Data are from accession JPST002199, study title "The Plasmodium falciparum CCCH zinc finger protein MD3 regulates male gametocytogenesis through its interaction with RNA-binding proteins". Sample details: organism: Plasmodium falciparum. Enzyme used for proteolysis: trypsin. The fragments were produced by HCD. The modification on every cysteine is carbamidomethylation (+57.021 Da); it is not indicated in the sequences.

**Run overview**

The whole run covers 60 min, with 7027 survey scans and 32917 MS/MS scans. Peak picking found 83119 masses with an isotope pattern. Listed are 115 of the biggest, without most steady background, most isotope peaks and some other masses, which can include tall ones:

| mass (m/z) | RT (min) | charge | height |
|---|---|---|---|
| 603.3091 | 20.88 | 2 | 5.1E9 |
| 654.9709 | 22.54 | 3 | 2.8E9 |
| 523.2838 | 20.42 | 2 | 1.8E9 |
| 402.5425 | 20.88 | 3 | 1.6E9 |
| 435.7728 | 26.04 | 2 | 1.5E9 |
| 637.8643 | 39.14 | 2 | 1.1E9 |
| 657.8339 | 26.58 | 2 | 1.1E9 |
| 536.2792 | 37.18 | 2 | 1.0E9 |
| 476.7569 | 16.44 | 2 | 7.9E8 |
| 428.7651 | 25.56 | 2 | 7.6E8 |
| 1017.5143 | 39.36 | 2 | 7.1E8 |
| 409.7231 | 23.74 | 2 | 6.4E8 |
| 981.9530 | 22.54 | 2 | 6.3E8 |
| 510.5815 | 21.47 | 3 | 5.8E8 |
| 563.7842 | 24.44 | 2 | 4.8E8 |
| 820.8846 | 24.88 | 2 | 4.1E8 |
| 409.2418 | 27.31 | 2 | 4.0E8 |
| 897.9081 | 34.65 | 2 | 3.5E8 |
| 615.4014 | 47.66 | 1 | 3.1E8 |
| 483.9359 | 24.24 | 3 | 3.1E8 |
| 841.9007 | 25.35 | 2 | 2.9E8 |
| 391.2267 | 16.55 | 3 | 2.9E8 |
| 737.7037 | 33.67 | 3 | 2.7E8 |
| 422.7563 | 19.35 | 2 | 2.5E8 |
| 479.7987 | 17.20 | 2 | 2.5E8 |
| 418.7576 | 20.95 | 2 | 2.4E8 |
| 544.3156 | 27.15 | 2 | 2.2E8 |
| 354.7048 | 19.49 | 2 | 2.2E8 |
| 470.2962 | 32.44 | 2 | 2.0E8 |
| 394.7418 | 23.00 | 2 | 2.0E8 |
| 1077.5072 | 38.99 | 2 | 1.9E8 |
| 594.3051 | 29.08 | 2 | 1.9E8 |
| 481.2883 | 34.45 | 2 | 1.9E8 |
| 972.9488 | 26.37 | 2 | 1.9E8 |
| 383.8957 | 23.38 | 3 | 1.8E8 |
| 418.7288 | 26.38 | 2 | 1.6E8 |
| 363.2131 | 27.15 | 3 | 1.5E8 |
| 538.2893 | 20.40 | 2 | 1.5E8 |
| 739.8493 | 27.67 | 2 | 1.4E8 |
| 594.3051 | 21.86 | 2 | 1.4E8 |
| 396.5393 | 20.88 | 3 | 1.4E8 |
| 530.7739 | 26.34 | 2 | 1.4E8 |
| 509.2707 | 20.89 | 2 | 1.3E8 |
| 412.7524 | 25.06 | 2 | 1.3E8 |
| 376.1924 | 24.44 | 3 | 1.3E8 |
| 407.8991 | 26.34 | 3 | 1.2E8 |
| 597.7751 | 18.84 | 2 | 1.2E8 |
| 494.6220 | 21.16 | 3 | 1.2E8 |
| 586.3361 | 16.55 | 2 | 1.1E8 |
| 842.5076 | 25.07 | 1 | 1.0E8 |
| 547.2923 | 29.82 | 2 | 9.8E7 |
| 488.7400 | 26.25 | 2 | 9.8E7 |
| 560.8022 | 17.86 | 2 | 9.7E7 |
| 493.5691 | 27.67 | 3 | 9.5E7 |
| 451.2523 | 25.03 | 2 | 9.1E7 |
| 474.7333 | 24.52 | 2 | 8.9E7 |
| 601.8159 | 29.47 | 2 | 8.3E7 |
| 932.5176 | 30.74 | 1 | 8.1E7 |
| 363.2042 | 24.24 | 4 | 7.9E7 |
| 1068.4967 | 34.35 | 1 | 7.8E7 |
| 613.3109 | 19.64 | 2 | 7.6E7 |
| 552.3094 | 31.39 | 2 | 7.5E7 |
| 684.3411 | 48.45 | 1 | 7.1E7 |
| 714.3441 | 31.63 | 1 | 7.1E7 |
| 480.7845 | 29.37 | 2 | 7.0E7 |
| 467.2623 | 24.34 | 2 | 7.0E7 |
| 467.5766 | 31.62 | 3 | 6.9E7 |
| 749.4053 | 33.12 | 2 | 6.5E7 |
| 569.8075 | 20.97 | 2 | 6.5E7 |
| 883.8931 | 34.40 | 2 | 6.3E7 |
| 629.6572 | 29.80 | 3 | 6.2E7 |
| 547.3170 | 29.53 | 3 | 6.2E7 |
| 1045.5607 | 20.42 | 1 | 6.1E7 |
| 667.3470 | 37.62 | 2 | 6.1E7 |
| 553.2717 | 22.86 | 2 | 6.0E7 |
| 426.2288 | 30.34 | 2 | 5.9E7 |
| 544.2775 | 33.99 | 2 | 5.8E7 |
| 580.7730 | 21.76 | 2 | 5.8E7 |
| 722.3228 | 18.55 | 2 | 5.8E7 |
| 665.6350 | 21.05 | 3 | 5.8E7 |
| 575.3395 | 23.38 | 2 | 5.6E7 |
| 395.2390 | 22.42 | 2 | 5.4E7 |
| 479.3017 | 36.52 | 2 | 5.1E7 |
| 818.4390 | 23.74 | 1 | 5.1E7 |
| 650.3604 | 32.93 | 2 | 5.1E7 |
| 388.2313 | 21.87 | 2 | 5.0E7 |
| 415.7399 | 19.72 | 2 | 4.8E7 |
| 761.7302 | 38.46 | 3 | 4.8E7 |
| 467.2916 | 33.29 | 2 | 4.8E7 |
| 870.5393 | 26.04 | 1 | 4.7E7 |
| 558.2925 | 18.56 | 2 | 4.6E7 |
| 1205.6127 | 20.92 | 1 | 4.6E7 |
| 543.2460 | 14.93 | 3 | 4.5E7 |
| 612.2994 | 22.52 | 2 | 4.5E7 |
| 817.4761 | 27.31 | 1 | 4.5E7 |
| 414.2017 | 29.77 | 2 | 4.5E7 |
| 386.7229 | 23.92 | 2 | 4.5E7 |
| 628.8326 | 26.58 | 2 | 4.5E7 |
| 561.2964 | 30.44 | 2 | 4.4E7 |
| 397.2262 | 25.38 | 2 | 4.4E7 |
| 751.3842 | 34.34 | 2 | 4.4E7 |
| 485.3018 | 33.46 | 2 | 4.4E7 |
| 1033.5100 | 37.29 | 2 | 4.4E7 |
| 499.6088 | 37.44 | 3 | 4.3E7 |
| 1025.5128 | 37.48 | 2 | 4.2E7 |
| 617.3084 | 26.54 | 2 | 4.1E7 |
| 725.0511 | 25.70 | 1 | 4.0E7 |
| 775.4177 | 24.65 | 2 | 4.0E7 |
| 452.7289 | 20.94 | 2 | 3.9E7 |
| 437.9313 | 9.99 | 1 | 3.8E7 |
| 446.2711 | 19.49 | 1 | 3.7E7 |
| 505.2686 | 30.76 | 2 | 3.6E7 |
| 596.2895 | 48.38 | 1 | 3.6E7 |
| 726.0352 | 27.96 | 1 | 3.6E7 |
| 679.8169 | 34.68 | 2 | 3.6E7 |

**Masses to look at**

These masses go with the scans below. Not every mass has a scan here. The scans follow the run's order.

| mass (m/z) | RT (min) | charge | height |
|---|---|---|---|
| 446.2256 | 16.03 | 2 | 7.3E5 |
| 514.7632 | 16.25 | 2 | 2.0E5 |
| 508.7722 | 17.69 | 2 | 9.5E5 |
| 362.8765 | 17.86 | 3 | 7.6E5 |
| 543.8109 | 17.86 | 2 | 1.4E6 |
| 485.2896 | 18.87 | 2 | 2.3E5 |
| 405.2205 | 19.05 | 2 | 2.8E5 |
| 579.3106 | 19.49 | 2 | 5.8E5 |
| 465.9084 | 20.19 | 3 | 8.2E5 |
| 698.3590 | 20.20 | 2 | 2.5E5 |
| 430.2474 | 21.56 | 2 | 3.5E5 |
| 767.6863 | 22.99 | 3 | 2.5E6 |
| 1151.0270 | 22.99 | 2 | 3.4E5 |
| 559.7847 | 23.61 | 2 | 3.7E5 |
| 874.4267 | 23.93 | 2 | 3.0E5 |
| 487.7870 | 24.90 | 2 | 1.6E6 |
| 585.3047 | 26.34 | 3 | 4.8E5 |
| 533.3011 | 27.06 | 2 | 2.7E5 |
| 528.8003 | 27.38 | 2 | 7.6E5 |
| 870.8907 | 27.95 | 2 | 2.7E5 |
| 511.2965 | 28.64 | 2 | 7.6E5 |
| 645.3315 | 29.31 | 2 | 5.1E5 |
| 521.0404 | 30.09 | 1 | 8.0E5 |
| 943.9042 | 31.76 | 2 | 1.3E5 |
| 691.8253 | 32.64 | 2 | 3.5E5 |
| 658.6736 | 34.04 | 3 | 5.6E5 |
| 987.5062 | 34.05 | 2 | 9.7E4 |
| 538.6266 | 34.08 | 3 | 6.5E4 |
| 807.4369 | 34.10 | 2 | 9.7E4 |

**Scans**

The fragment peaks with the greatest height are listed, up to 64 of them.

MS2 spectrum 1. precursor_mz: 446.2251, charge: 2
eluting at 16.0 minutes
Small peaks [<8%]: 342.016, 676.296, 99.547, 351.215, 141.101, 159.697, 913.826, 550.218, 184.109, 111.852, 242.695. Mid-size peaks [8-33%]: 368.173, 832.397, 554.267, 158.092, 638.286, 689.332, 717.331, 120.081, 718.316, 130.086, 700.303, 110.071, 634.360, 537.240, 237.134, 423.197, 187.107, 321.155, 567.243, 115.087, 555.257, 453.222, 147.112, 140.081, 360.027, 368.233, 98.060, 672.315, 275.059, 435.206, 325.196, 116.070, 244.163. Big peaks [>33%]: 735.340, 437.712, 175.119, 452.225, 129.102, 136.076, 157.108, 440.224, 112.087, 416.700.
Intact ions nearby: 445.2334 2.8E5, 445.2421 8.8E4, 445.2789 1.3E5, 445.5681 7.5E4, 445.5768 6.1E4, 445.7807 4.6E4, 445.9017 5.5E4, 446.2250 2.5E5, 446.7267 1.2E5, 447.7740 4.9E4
First choice: RPADNYR
Assignment confidence: 99%
Peak assignments: 175.119 y1, 452.225 y3, 567.243 y4, 638.286 y5, 735.340 y6, 368.173 y6 2+, 325.196 b3, 440.224 b4, 554.267 b5, 717.331 b6, 157.108 y1-H2O, 158.092 y1-NH3, 321.155 y2-NH3, 550.218 y4-NH3, 718.316 y6-NH3, 237.134 b2-NH3, 423.197 b4-NH3, 537.240 b5-NH3, 700.303 b6-NH3, 689.332 a6, 437.712 prec-NH3 2+, 112.087 immonium R-NH3, 136.076 immonium Y

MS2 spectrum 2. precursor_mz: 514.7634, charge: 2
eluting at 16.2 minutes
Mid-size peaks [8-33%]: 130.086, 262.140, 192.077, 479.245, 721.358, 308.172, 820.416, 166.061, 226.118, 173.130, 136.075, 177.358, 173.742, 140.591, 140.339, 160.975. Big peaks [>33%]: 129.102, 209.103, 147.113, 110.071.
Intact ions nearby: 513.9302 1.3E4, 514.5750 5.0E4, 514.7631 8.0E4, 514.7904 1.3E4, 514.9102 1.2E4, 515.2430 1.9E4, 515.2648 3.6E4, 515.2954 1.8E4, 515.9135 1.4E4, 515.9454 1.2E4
First choice: AHVMNTIDK
Assignment confidence: 99%
Peak assignments: 147.113 y1, 262.140 y2, 721.358 y6, 820.416 y7, 479.245 y8 2+, 209.103 b2, 308.172 b3, 129.102 y1-H2O, 130.086 y1-NH3, 110.071 immonium H

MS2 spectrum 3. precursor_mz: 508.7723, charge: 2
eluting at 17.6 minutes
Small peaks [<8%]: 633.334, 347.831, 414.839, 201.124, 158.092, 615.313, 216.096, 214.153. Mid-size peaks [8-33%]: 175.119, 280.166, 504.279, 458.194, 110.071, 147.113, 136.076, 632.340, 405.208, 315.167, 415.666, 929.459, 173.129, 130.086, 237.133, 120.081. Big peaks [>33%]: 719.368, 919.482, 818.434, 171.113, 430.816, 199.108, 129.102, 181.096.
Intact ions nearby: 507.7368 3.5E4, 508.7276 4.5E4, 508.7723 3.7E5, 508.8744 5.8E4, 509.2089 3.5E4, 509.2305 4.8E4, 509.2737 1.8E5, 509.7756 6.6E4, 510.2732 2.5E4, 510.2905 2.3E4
First choice: PTVSQVTER
Assignment confidence: 99%
Peak assignments: 175.119 y1, 405.208 y3, 504.279 y4, 632.340 y5, 719.368 y6, 818.434 y7, 919.482 y8, 199.108 b2, 158.092 y1-NH3, 615.313 y5-NH3, 181.096 b2-H2O, 280.166 b3-H2O, 171.113 a2, 173.129 int(TV-CO), 201.124 int(TV), 216.096 int(SQ), 315.167 int(VSQ)

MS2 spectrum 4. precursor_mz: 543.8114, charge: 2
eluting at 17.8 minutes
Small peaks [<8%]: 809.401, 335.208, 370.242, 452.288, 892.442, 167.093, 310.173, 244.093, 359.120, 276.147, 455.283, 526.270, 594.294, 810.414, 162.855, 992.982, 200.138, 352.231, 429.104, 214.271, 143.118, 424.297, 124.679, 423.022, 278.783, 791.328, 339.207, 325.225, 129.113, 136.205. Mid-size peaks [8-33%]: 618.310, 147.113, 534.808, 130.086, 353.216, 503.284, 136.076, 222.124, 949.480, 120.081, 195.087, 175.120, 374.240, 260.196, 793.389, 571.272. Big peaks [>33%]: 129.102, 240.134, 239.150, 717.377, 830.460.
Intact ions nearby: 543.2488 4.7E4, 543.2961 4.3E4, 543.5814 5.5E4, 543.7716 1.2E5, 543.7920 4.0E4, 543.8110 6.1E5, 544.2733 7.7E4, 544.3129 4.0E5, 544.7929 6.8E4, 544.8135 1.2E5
First choice: QKIVDENIK
Assignment confidence: 99%
Peak assignments: 147.113 y1, 260.196 y2, 374.240 y3, 503.284 y4, 618.310 y5, 717.377 y6, 830.460 y7, 370.242 b3, 129.102 y1-H2O, 130.086 y1-NH3, 239.150 b2-H2O, 240.134 b2-NH3, 352.231 b3-H2O, 353.216 b3-NH3, 452.288 b4-NH3, 534.808 prec-H2O 2+, 244.093 int(EN), 359.120 int(DEN)

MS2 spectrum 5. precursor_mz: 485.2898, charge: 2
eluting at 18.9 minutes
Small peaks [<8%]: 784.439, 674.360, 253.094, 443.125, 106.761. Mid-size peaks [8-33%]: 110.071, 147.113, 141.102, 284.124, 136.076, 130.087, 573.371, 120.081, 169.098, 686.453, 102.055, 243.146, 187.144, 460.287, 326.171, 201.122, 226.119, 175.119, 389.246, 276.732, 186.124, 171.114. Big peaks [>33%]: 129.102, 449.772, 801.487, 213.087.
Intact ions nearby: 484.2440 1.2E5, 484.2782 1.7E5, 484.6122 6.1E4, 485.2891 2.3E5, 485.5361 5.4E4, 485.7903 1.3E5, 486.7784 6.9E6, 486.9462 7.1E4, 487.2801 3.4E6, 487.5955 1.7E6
First choice: APDILANKK
Assignment confidence: 99%
Peak assignments: 147.113 y1, 389.246 y3, 460.287 y4, 573.371 y5, 686.453 y6, 801.487 y7, 449.772 y8 2+, 169.098 b2, 284.124 b3, 129.102 y1-H2O, 130.087 y1-NH3, 141.102 a2, 213.087 int(PD), 243.146 int(NK), 326.171 int(PDI)

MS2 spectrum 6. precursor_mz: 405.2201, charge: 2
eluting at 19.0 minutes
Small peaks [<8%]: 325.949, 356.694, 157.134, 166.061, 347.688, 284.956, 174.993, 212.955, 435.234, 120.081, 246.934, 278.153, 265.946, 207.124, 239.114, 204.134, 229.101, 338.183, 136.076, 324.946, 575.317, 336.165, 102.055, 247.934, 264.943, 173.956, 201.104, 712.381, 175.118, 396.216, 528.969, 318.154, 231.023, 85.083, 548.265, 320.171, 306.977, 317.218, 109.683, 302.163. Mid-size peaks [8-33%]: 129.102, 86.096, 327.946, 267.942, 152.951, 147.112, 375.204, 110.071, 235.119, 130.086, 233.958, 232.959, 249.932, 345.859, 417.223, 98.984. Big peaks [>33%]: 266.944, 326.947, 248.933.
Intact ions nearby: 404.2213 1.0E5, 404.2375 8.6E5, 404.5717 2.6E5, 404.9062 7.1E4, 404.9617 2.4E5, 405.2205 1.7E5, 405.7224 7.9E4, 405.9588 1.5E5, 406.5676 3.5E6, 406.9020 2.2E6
First choice: PHTVPMK
Assignment confidence: 99%
Peak assignments: 147.112 y1, 278.153 y2, 375.204 y3, 575.317 y5, 712.381 y6, 356.694 y6 2+, 235.119 b2, 336.165 b3, 435.234 b4, 129.102 y1-H2O, 130.086 y1-NH3, 347.688 y6-H2O 2+, 318.154 b3-H2O, 417.223 b4-H2O, 207.124 a2, 396.216 prec-H2O 2+, 320.171 int(HTV-H2O), 338.183 int(HTV), 110.071 immonium H

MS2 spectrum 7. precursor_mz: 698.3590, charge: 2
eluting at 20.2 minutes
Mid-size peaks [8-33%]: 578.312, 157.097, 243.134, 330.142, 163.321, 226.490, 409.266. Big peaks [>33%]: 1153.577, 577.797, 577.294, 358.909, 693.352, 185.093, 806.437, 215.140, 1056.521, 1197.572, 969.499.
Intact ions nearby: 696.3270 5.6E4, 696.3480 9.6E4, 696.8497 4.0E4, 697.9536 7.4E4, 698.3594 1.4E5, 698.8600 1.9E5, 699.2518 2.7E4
First choice: IEPSYIDSTSKR
Assignment confidence: 90%
Peak assignments: 693.352 y6, 806.437 y7, 969.499 y8, 1056.521 y9, 1153.577 y10, 577.294 y10 2+, 243.134 b2, 215.140 a2, 157.097 int(PS-CO), 185.093 int(PS), 577.797 y10 2+ isotope

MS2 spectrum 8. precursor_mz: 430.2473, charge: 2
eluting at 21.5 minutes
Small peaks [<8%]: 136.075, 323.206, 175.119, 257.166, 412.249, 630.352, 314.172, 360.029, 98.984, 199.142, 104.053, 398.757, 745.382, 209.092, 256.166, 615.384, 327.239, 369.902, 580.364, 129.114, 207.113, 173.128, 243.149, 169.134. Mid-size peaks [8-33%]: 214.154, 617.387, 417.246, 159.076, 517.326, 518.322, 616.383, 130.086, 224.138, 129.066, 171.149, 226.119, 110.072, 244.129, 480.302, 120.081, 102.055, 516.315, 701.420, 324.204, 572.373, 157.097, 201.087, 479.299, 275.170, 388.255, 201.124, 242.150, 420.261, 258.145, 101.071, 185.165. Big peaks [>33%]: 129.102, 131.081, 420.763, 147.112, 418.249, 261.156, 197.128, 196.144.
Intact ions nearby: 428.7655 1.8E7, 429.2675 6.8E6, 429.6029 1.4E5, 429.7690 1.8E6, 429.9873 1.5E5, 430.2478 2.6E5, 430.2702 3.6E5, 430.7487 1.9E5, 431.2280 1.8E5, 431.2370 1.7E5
First choice: SAEALLQK
Assignment confidence: 99%
Peak assignments: 147.112 y1, 275.170 y2, 388.255 y3, 572.373 y5, 701.420 y6, 159.076 b2, 129.102 y1-H2O, 130.086 y1-NH3, 258.145 y2-NH3, 131.081 a2, 101.071 immonium Q, 102.055 immonium E

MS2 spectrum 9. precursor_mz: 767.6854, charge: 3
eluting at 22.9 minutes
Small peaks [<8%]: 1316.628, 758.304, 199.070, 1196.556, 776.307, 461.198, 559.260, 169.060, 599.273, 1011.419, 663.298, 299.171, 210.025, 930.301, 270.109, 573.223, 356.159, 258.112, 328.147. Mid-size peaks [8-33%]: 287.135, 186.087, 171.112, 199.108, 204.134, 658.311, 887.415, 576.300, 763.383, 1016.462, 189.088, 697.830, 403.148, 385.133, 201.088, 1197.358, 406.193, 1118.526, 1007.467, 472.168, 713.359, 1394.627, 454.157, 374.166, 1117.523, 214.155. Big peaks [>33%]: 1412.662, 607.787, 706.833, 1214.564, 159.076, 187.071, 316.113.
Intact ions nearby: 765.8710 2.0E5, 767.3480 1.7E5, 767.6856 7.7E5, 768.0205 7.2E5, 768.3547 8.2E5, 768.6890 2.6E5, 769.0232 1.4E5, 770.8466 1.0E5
First choice: DAESSTGQIPTPTESSHGISDGK
Assignment confidence: 99%
Peak assignments: 204.134 y2, 406.193 y4, 576.300 y6, 713.359 y7, 887.415 y9, 1016.462 y10, 1117.523 y11, 559.260 y11 2+, 1214.564 y12, 607.787 y12 2+, 658.311 y13 2+, 1412.662 y14, 706.833 y14 2+, 763.383 y15 2+, 187.071 b2, 316.113 b3, 403.148 b4, 776.307 b8, 1196.556 y12-H2O, 599.273 y12-NH3 2+, 697.830 y14-H2O 2+, 169.060 b2-H2O, 385.133 b4-H2O, 472.168 b5-H2O, 573.223 b6-H2O, 758.304 b8-H2O, 159.076 a2, 171.112 int(GI), 186.087 int(GQ), 189.088 int(ST), 199.108 int(PT), 201.088 int(AE), 287.135 int(TGQ), 299.171 int(GQI), 374.166 int(STGQ), 1118.526 y11 isotope

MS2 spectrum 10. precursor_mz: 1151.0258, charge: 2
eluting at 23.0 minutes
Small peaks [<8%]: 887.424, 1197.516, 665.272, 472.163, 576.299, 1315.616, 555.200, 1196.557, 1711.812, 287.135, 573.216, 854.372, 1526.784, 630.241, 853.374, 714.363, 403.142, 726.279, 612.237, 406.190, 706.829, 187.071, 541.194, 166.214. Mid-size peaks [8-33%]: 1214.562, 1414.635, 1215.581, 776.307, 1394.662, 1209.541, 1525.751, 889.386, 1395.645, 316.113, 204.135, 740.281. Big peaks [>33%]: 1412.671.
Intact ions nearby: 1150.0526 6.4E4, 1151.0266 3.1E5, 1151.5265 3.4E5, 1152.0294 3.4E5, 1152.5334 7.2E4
The same neutral mass as scan 9, at another charge and at about the same time. The peaks in common include scan 9's b8, y2, y4, y6, y9, y12, y14 and y14 2+.
First choice: DAESSTGQIPTPTESSHGISDGK
Assignment confidence: 99%
Peak assignments: 204.135 y2, 406.190 y4, 576.299 y6, 887.424 y9, 1214.562 y12, 1315.616 y13, 1412.671 y14, 706.829 y14 2+, 1525.751 y15, 187.071 b2, 316.113 b3, 403.142 b4, 776.307 b8, 889.386 b9, 1414.635 b14, 1196.557 y12-H2O, 1394.662 y14-H2O, 1395.645 y14-NH3, 472.163 b5-H2O, 573.216 b6-H2O, 630.241 b7-H2O, 854.372 b17-H2O 2+, 287.135 int(TGQ)

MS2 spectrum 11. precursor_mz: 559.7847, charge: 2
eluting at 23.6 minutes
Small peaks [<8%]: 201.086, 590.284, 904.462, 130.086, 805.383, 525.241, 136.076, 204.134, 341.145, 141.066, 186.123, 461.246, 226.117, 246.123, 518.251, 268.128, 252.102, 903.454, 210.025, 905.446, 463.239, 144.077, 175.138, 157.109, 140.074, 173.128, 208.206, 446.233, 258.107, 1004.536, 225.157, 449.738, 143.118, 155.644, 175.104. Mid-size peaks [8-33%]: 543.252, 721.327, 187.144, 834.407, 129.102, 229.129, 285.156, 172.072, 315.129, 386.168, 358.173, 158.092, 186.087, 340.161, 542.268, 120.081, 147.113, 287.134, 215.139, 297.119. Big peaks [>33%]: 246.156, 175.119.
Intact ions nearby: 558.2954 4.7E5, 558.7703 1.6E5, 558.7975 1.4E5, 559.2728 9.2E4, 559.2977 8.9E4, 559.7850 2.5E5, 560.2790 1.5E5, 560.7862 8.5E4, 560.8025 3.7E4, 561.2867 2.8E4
First choice: NGLIMESQAR
Assignment confidence: 99%
Peak assignments: 175.119 y1, 246.156 y2, 461.246 y4, 590.284 y5, 721.327 y6, 834.407 y7, 172.072 b2, 285.156 b3, 157.109 y1-H2O, 158.092 y1-NH3, 229.129 y2-NH3, 287.134 y5-NH3 2+, 268.128 b3-NH3, 144.077 a2

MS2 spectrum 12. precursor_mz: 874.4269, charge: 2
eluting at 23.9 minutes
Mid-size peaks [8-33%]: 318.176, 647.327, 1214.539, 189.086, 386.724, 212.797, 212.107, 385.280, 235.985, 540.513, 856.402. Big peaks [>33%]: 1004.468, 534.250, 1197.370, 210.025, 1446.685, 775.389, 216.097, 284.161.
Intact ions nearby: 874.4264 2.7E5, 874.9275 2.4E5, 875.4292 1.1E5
First choice: STINTNINDQISEGNK
Assignment confidence: 90%
Peak assignments: 318.176 y3, 534.250 y5, 647.327 y6, 775.389 y7, 1004.468 y9, 1446.685 y13, 189.086 b2, 284.161 b3-H2O, 216.097 int(NT)

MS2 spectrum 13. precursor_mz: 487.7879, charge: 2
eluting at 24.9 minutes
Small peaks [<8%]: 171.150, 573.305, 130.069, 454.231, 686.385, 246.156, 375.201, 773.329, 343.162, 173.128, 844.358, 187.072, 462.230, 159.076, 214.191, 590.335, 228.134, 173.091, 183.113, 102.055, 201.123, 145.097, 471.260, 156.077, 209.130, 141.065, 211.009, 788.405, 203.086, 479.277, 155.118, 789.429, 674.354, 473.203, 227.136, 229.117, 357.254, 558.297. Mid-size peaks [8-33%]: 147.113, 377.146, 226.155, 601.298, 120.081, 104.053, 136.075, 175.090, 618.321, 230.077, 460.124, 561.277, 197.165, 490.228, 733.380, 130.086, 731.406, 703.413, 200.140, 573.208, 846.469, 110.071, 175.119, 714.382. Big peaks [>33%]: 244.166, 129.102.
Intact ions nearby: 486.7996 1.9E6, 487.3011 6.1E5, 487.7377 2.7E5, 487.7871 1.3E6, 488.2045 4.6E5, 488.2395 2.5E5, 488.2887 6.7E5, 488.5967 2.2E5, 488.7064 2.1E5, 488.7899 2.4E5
First choice: KIDNFIPK
Assignment confidence: 99%
Peak assignments: 147.113 y1, 244.166 y2, 357.254 y3, 733.380 y6, 846.469 y7, 471.260 b4, 618.321 b5, 731.406 b6, 129.102 y1-H2O, 130.086 y1-NH3, 226.155 y2-H2O, 227.136 y2-NH3, 454.231 b4-NH3, 601.298 b5-NH3, 714.382 b6-NH3, 214.191 a2, 703.413 a6, 479.277 prec-NH3 2+, 343.162 int(IDN), 375.201 int(NFI), 377.146 int(DNF), 490.228 int(IDNF), 120.081 immonium F

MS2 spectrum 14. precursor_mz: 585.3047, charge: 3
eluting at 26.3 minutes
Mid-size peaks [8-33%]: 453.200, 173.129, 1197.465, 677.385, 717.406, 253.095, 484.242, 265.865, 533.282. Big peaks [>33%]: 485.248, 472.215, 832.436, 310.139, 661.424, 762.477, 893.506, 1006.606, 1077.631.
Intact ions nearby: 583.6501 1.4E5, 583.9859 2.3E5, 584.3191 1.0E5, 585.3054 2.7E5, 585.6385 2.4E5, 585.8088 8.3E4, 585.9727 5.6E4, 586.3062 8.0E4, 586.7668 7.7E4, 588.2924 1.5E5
First choice: AGDGTSSTALMTATLTKK
Assignment confidence: 45%
Not ruled out: AGDGTSSTALMTATITKK (45%)
Peak assignments for the first candidate: 661.424 y6, 762.477 y7, 893.506 y8, 1006.606 y9, 1077.631 y10

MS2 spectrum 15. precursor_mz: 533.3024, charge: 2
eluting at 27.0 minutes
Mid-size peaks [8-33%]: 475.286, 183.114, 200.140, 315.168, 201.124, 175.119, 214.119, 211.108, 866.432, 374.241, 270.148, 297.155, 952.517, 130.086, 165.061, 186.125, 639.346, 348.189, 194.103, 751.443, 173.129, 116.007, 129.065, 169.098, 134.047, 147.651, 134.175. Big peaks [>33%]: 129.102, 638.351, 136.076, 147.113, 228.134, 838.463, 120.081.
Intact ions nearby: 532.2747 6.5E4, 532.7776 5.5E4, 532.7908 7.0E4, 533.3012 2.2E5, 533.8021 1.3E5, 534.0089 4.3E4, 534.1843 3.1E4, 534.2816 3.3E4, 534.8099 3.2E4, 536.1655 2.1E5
First choice: LNSLYTNLK
Assignment confidence: 99%
Peak assignments: 147.113 y1, 374.241 y3, 475.286 y4, 638.351 y5, 751.443 y6, 838.463 y7, 952.517 y8, 228.134 b2, 315.168 b3, 129.102 y1-H2O, 130.086 y1-NH3, 211.108 b2-NH3, 297.155 b3-H2O, 200.140 a2, 173.129 int(SL-CO), 183.114 int(SL-H2O), 201.124 int(SL), 136.076 immonium Y

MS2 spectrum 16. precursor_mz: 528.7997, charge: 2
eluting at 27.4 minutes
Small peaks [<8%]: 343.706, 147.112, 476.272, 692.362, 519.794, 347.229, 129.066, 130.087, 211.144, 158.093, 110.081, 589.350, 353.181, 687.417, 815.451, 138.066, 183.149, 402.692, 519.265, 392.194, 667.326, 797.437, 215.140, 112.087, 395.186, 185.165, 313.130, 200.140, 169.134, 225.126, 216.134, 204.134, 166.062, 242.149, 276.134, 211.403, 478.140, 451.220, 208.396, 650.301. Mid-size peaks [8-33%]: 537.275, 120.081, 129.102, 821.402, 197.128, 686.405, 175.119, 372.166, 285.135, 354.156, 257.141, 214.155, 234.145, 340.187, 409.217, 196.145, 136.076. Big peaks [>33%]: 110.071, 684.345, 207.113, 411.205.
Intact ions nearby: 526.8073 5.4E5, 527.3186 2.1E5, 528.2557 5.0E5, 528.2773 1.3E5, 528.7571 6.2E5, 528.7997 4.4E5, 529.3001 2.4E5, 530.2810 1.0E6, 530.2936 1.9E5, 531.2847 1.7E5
First choice: QIEPIEISK
Assignment confidence: 99%
Peak assignments: 147.112 y1, 234.145 y2, 347.229 y3, 476.272 y4, 589.350 y5, 686.405 y6, 343.706 y6 2+, 815.451 y7, 242.149 b2, 129.102 y1-H2O, 130.087 y1-NH3, 216.134 y2-H2O, 797.437 y7-H2O, 225.126 b2-NH3, 353.181 b3-H2O, 451.220 b4-NH3, 692.362 b6-H2O, 214.155 a2, 519.794 prec-H2O 2+

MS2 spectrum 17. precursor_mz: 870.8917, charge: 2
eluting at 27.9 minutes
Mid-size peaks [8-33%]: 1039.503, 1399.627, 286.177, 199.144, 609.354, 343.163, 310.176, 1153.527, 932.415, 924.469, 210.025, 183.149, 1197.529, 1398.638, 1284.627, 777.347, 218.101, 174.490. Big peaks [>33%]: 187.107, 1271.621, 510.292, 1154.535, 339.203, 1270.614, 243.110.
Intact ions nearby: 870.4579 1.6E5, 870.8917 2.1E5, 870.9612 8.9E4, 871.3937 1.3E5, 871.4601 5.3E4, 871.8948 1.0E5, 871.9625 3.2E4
First choice: DVQNMNDAEDVSLYK
Assignment confidence: 99%
Peak assignments: 310.176 y2, 510.292 y4, 609.354 y5, 924.469 y8, 1039.503 y9, 1153.527 y10, 1398.638 y12, 343.163 b3, 187.107 a2, 243.110 int(QN)

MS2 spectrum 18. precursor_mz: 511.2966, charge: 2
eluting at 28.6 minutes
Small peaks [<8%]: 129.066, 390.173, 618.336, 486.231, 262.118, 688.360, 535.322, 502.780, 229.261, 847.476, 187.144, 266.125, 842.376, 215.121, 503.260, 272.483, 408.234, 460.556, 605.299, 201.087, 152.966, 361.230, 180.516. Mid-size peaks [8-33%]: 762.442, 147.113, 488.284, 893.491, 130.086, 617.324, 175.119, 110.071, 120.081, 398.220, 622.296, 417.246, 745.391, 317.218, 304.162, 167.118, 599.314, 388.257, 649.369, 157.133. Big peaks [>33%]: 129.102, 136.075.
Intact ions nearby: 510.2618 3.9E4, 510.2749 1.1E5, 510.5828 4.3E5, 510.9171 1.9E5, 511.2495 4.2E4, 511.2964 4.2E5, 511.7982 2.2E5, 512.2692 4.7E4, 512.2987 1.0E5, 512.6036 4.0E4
First choice: KMLNFAGIK
Assignment confidence: 99%
Peak assignments: 147.113 y1, 317.218 y3, 388.257 y4, 535.322 y5, 649.369 y6, 762.442 y7, 893.491 y8, 129.102 y1-H2O, 130.086 y1-NH3, 688.360 b6-NH3, 502.780 prec-NH3 2+, 120.081 immonium F

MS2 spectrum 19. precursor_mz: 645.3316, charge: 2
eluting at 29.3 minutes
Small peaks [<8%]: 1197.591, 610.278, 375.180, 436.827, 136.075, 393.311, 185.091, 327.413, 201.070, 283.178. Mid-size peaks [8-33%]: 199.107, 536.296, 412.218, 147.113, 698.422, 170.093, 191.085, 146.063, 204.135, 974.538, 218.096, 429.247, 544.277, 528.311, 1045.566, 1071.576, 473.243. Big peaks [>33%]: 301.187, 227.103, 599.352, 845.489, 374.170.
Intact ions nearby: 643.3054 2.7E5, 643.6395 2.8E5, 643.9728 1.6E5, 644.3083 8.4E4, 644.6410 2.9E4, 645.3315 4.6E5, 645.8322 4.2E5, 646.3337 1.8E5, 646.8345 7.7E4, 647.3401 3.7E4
First choice: MSPEFVAVQPGK
Assignment confidence: 99%
Peak assignments: 147.113 y1, 204.135 y2, 301.187 y3, 429.247 y4, 528.311 y5, 599.352 y6, 698.422 y7, 845.489 y8, 974.538 y9, 1071.576 y10, 536.296 y10 2+, 283.178 y3-H2O, 412.218 y4-NH3, 201.070 b2-H2O, 191.085 a2, 185.091 int(SP), 199.107 int(PE-CO), 227.103 int(PE), 374.170 int(PEF), 473.243 int(PEFV), 544.277 int(PEFVA)

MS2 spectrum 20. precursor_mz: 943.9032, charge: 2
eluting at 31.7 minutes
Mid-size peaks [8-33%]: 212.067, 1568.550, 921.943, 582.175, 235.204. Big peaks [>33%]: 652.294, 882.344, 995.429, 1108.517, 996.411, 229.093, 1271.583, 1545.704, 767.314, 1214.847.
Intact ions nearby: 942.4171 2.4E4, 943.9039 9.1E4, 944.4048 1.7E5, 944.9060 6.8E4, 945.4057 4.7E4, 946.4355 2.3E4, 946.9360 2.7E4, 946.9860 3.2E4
First choice: NNNGSEYLIDDGMGTMR
Assignment confidence: 90%
Peak assignments: 652.294 y6, 767.314 y7, 882.344 y8, 995.429 y9, 1108.517 y10, 1271.583 y11, 229.093 b2, 212.067 b2-NH3

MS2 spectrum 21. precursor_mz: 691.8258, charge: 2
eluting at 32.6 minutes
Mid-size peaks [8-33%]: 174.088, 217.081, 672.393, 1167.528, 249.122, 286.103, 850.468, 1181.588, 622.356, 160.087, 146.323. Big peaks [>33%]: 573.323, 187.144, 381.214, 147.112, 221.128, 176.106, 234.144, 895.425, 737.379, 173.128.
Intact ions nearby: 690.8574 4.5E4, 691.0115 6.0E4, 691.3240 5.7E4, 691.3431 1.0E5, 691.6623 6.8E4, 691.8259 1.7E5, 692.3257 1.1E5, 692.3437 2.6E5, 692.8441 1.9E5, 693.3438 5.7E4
First choice: NSSDEIDQIFSK
Assignment confidence: 99%
Peak assignments: 147.112 y1, 234.144 y2, 381.214 y3, 622.356 y5, 737.379 y6, 850.468 y7, 1181.588 y10, 174.088 a2

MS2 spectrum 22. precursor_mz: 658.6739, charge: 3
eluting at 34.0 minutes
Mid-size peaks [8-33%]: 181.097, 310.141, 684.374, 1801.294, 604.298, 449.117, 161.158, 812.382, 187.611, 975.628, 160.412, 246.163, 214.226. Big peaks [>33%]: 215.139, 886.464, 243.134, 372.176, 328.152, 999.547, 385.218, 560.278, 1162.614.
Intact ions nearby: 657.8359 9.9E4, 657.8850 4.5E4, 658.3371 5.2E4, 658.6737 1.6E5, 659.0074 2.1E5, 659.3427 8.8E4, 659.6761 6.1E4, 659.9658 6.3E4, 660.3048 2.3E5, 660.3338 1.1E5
First choice: IEELPTEYITTADIHTK
Assignment confidence: 90%
Peak assignments: 385.218 y3, 684.374 y6, 886.464 y8, 999.547 y9, 1162.614 y10, 243.134 b2, 372.176 b3, 215.139 a2, 310.141 int(PTE-H2O), 328.152 int(PTE), 604.298 int(PTEYI)

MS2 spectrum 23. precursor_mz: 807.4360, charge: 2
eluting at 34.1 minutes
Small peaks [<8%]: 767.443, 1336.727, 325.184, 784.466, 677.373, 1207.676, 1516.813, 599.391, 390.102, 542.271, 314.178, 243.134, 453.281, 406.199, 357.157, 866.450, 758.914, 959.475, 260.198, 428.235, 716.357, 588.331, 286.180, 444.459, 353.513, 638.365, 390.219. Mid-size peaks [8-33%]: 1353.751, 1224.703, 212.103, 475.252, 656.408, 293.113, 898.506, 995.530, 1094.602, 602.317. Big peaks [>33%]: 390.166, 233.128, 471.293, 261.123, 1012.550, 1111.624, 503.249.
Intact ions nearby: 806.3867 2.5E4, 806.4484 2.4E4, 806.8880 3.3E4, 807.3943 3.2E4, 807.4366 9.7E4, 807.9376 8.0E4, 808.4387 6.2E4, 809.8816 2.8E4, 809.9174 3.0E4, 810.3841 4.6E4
First choice: PYEIVNNQGKPNIK
Assignment confidence: 99%
Peak assignments: 260.198 y2, 471.293 y4, 599.391 y5, 656.408 y6, 784.466 y7, 898.506 y8, 1012.550 y9, 1111.624 y10, 1224.703 y11, 1353.751 y12, 677.373 y12 2+, 1516.813 y13, 758.914 y13 2+, 261.123 b2, 390.166 b3, 503.249 b4, 602.317 b5, 716.357 b6, 453.281 y4-H2O, 767.443 y7-NH3, 995.530 y9-NH3, 1094.602 y10-NH3, 1207.676 y11-NH3, 1336.727 y12-NH3, 233.128 a2, 475.252 a4, 212.103 int(PN), 243.134 int(EI), 293.113 int(YE), 325.184 int(PNI), 406.199 int(YEI)

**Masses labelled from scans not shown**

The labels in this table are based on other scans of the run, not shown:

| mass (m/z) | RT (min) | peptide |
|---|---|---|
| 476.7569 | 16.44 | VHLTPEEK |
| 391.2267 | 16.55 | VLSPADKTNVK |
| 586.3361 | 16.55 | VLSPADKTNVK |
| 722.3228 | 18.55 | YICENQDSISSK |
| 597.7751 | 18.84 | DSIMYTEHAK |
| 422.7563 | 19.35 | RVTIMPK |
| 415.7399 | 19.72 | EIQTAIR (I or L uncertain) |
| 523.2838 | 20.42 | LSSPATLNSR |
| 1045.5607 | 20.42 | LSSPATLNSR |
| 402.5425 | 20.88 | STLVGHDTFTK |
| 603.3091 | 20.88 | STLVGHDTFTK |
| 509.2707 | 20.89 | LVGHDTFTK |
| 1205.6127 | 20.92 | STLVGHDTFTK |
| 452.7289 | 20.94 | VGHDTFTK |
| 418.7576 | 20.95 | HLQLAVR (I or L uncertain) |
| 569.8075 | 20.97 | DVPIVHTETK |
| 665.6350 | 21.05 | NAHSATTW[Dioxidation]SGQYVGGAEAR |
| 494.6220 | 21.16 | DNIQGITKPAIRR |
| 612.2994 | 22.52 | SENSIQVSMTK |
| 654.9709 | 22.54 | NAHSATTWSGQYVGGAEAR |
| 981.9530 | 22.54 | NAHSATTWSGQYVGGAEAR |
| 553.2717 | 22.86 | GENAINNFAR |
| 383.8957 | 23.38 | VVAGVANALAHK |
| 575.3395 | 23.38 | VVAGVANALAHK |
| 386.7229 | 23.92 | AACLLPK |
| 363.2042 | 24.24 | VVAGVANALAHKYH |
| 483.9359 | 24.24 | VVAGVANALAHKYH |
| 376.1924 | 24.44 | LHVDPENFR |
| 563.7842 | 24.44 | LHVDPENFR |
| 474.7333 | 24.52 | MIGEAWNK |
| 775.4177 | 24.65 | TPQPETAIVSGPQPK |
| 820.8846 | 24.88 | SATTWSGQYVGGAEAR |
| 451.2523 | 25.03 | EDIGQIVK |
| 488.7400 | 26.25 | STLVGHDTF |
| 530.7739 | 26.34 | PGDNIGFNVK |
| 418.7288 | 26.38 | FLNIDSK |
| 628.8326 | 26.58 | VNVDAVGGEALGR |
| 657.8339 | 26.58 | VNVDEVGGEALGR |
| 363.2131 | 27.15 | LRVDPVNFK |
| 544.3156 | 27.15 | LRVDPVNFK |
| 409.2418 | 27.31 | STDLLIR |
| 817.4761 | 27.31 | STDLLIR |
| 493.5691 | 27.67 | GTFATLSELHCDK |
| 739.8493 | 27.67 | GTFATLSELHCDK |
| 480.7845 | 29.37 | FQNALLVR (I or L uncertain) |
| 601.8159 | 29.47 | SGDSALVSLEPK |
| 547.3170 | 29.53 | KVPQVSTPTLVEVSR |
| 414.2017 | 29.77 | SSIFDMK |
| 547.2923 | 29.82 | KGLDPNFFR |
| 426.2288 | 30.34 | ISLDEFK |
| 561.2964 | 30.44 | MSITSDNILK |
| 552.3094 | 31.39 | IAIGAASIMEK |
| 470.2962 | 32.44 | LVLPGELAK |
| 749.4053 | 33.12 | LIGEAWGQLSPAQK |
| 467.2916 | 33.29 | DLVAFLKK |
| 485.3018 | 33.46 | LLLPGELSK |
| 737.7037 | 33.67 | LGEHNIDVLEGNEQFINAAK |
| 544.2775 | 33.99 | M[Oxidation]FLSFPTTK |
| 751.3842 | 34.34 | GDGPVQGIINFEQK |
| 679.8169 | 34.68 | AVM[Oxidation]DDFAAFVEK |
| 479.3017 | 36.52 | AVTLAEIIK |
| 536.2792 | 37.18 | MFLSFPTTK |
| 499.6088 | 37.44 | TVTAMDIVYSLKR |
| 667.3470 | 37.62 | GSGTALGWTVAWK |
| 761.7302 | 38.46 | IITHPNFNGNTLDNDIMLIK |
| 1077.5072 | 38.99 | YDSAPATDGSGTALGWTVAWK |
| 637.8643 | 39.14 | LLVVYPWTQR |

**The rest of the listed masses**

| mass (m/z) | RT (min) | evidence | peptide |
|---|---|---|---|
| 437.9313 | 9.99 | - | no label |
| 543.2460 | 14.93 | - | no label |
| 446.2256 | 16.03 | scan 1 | RPADNYR |
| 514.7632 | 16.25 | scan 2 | AHVMNTIDK |
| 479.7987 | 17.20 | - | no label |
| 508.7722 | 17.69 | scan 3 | PTVSQVTER |
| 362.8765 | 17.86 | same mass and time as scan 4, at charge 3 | QKIVDENIK |
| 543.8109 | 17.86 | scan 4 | QKIVDENIK |
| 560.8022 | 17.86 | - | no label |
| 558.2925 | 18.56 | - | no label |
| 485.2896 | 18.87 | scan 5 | APDILANKK |
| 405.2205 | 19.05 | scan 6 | PHTVPMK |
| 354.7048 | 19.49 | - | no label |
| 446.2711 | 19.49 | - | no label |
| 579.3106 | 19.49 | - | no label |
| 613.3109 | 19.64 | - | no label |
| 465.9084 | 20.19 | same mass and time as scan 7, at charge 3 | IEPSYIDSTSKR |
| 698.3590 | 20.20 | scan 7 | IEPSYIDSTSKR |
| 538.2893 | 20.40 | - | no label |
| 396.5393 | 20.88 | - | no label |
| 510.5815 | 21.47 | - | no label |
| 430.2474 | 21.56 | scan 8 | SAEALLQK |
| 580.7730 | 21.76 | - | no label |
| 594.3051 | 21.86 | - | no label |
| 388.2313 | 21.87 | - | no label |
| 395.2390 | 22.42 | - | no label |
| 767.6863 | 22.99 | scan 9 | DAESSTGQIPTPTESSHGISDGK |
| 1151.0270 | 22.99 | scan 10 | DAESSTGQIPTPTESSHGISDGK |
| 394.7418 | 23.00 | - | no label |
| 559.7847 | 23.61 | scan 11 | NGLIMESQAR |
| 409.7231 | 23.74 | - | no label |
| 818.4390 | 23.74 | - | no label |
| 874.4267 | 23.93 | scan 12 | STINTNINDQISEGNK |
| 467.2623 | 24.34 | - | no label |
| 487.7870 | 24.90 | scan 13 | KIDNFIPK |
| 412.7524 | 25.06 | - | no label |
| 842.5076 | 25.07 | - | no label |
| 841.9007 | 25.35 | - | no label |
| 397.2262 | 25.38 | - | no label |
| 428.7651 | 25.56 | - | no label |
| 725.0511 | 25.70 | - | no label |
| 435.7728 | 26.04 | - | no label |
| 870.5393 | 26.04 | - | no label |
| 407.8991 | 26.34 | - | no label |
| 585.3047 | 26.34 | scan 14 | AGDGTSSTALMTATLTKK (I or L uncertain) |
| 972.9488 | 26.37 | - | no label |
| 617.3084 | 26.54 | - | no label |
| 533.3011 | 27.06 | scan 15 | LNSLYTNLK |
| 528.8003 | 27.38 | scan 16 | QIEPIEISK |
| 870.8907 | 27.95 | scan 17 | DVQNMNDAEDVSLYK |
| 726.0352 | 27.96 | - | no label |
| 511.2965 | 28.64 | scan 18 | KMLNFAGIK |
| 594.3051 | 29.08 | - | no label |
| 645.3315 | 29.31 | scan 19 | MSPEFVAVQPGK |
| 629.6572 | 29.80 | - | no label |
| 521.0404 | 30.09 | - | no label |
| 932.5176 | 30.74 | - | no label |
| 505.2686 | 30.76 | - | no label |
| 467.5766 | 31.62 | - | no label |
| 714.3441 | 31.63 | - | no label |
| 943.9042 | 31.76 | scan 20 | NNNGSEYLIDDGMGTMR |
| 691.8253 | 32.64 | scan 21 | NSSDEIDQIFSK |
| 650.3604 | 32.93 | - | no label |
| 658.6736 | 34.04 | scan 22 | IEELPTEYITTADIHTK |
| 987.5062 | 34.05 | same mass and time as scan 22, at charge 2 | IEELPTEYITTADIHTK |
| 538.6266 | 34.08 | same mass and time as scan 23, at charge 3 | PYEIVNNQGKPNIK |
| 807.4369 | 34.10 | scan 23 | PYEIVNNQGKPNIK |
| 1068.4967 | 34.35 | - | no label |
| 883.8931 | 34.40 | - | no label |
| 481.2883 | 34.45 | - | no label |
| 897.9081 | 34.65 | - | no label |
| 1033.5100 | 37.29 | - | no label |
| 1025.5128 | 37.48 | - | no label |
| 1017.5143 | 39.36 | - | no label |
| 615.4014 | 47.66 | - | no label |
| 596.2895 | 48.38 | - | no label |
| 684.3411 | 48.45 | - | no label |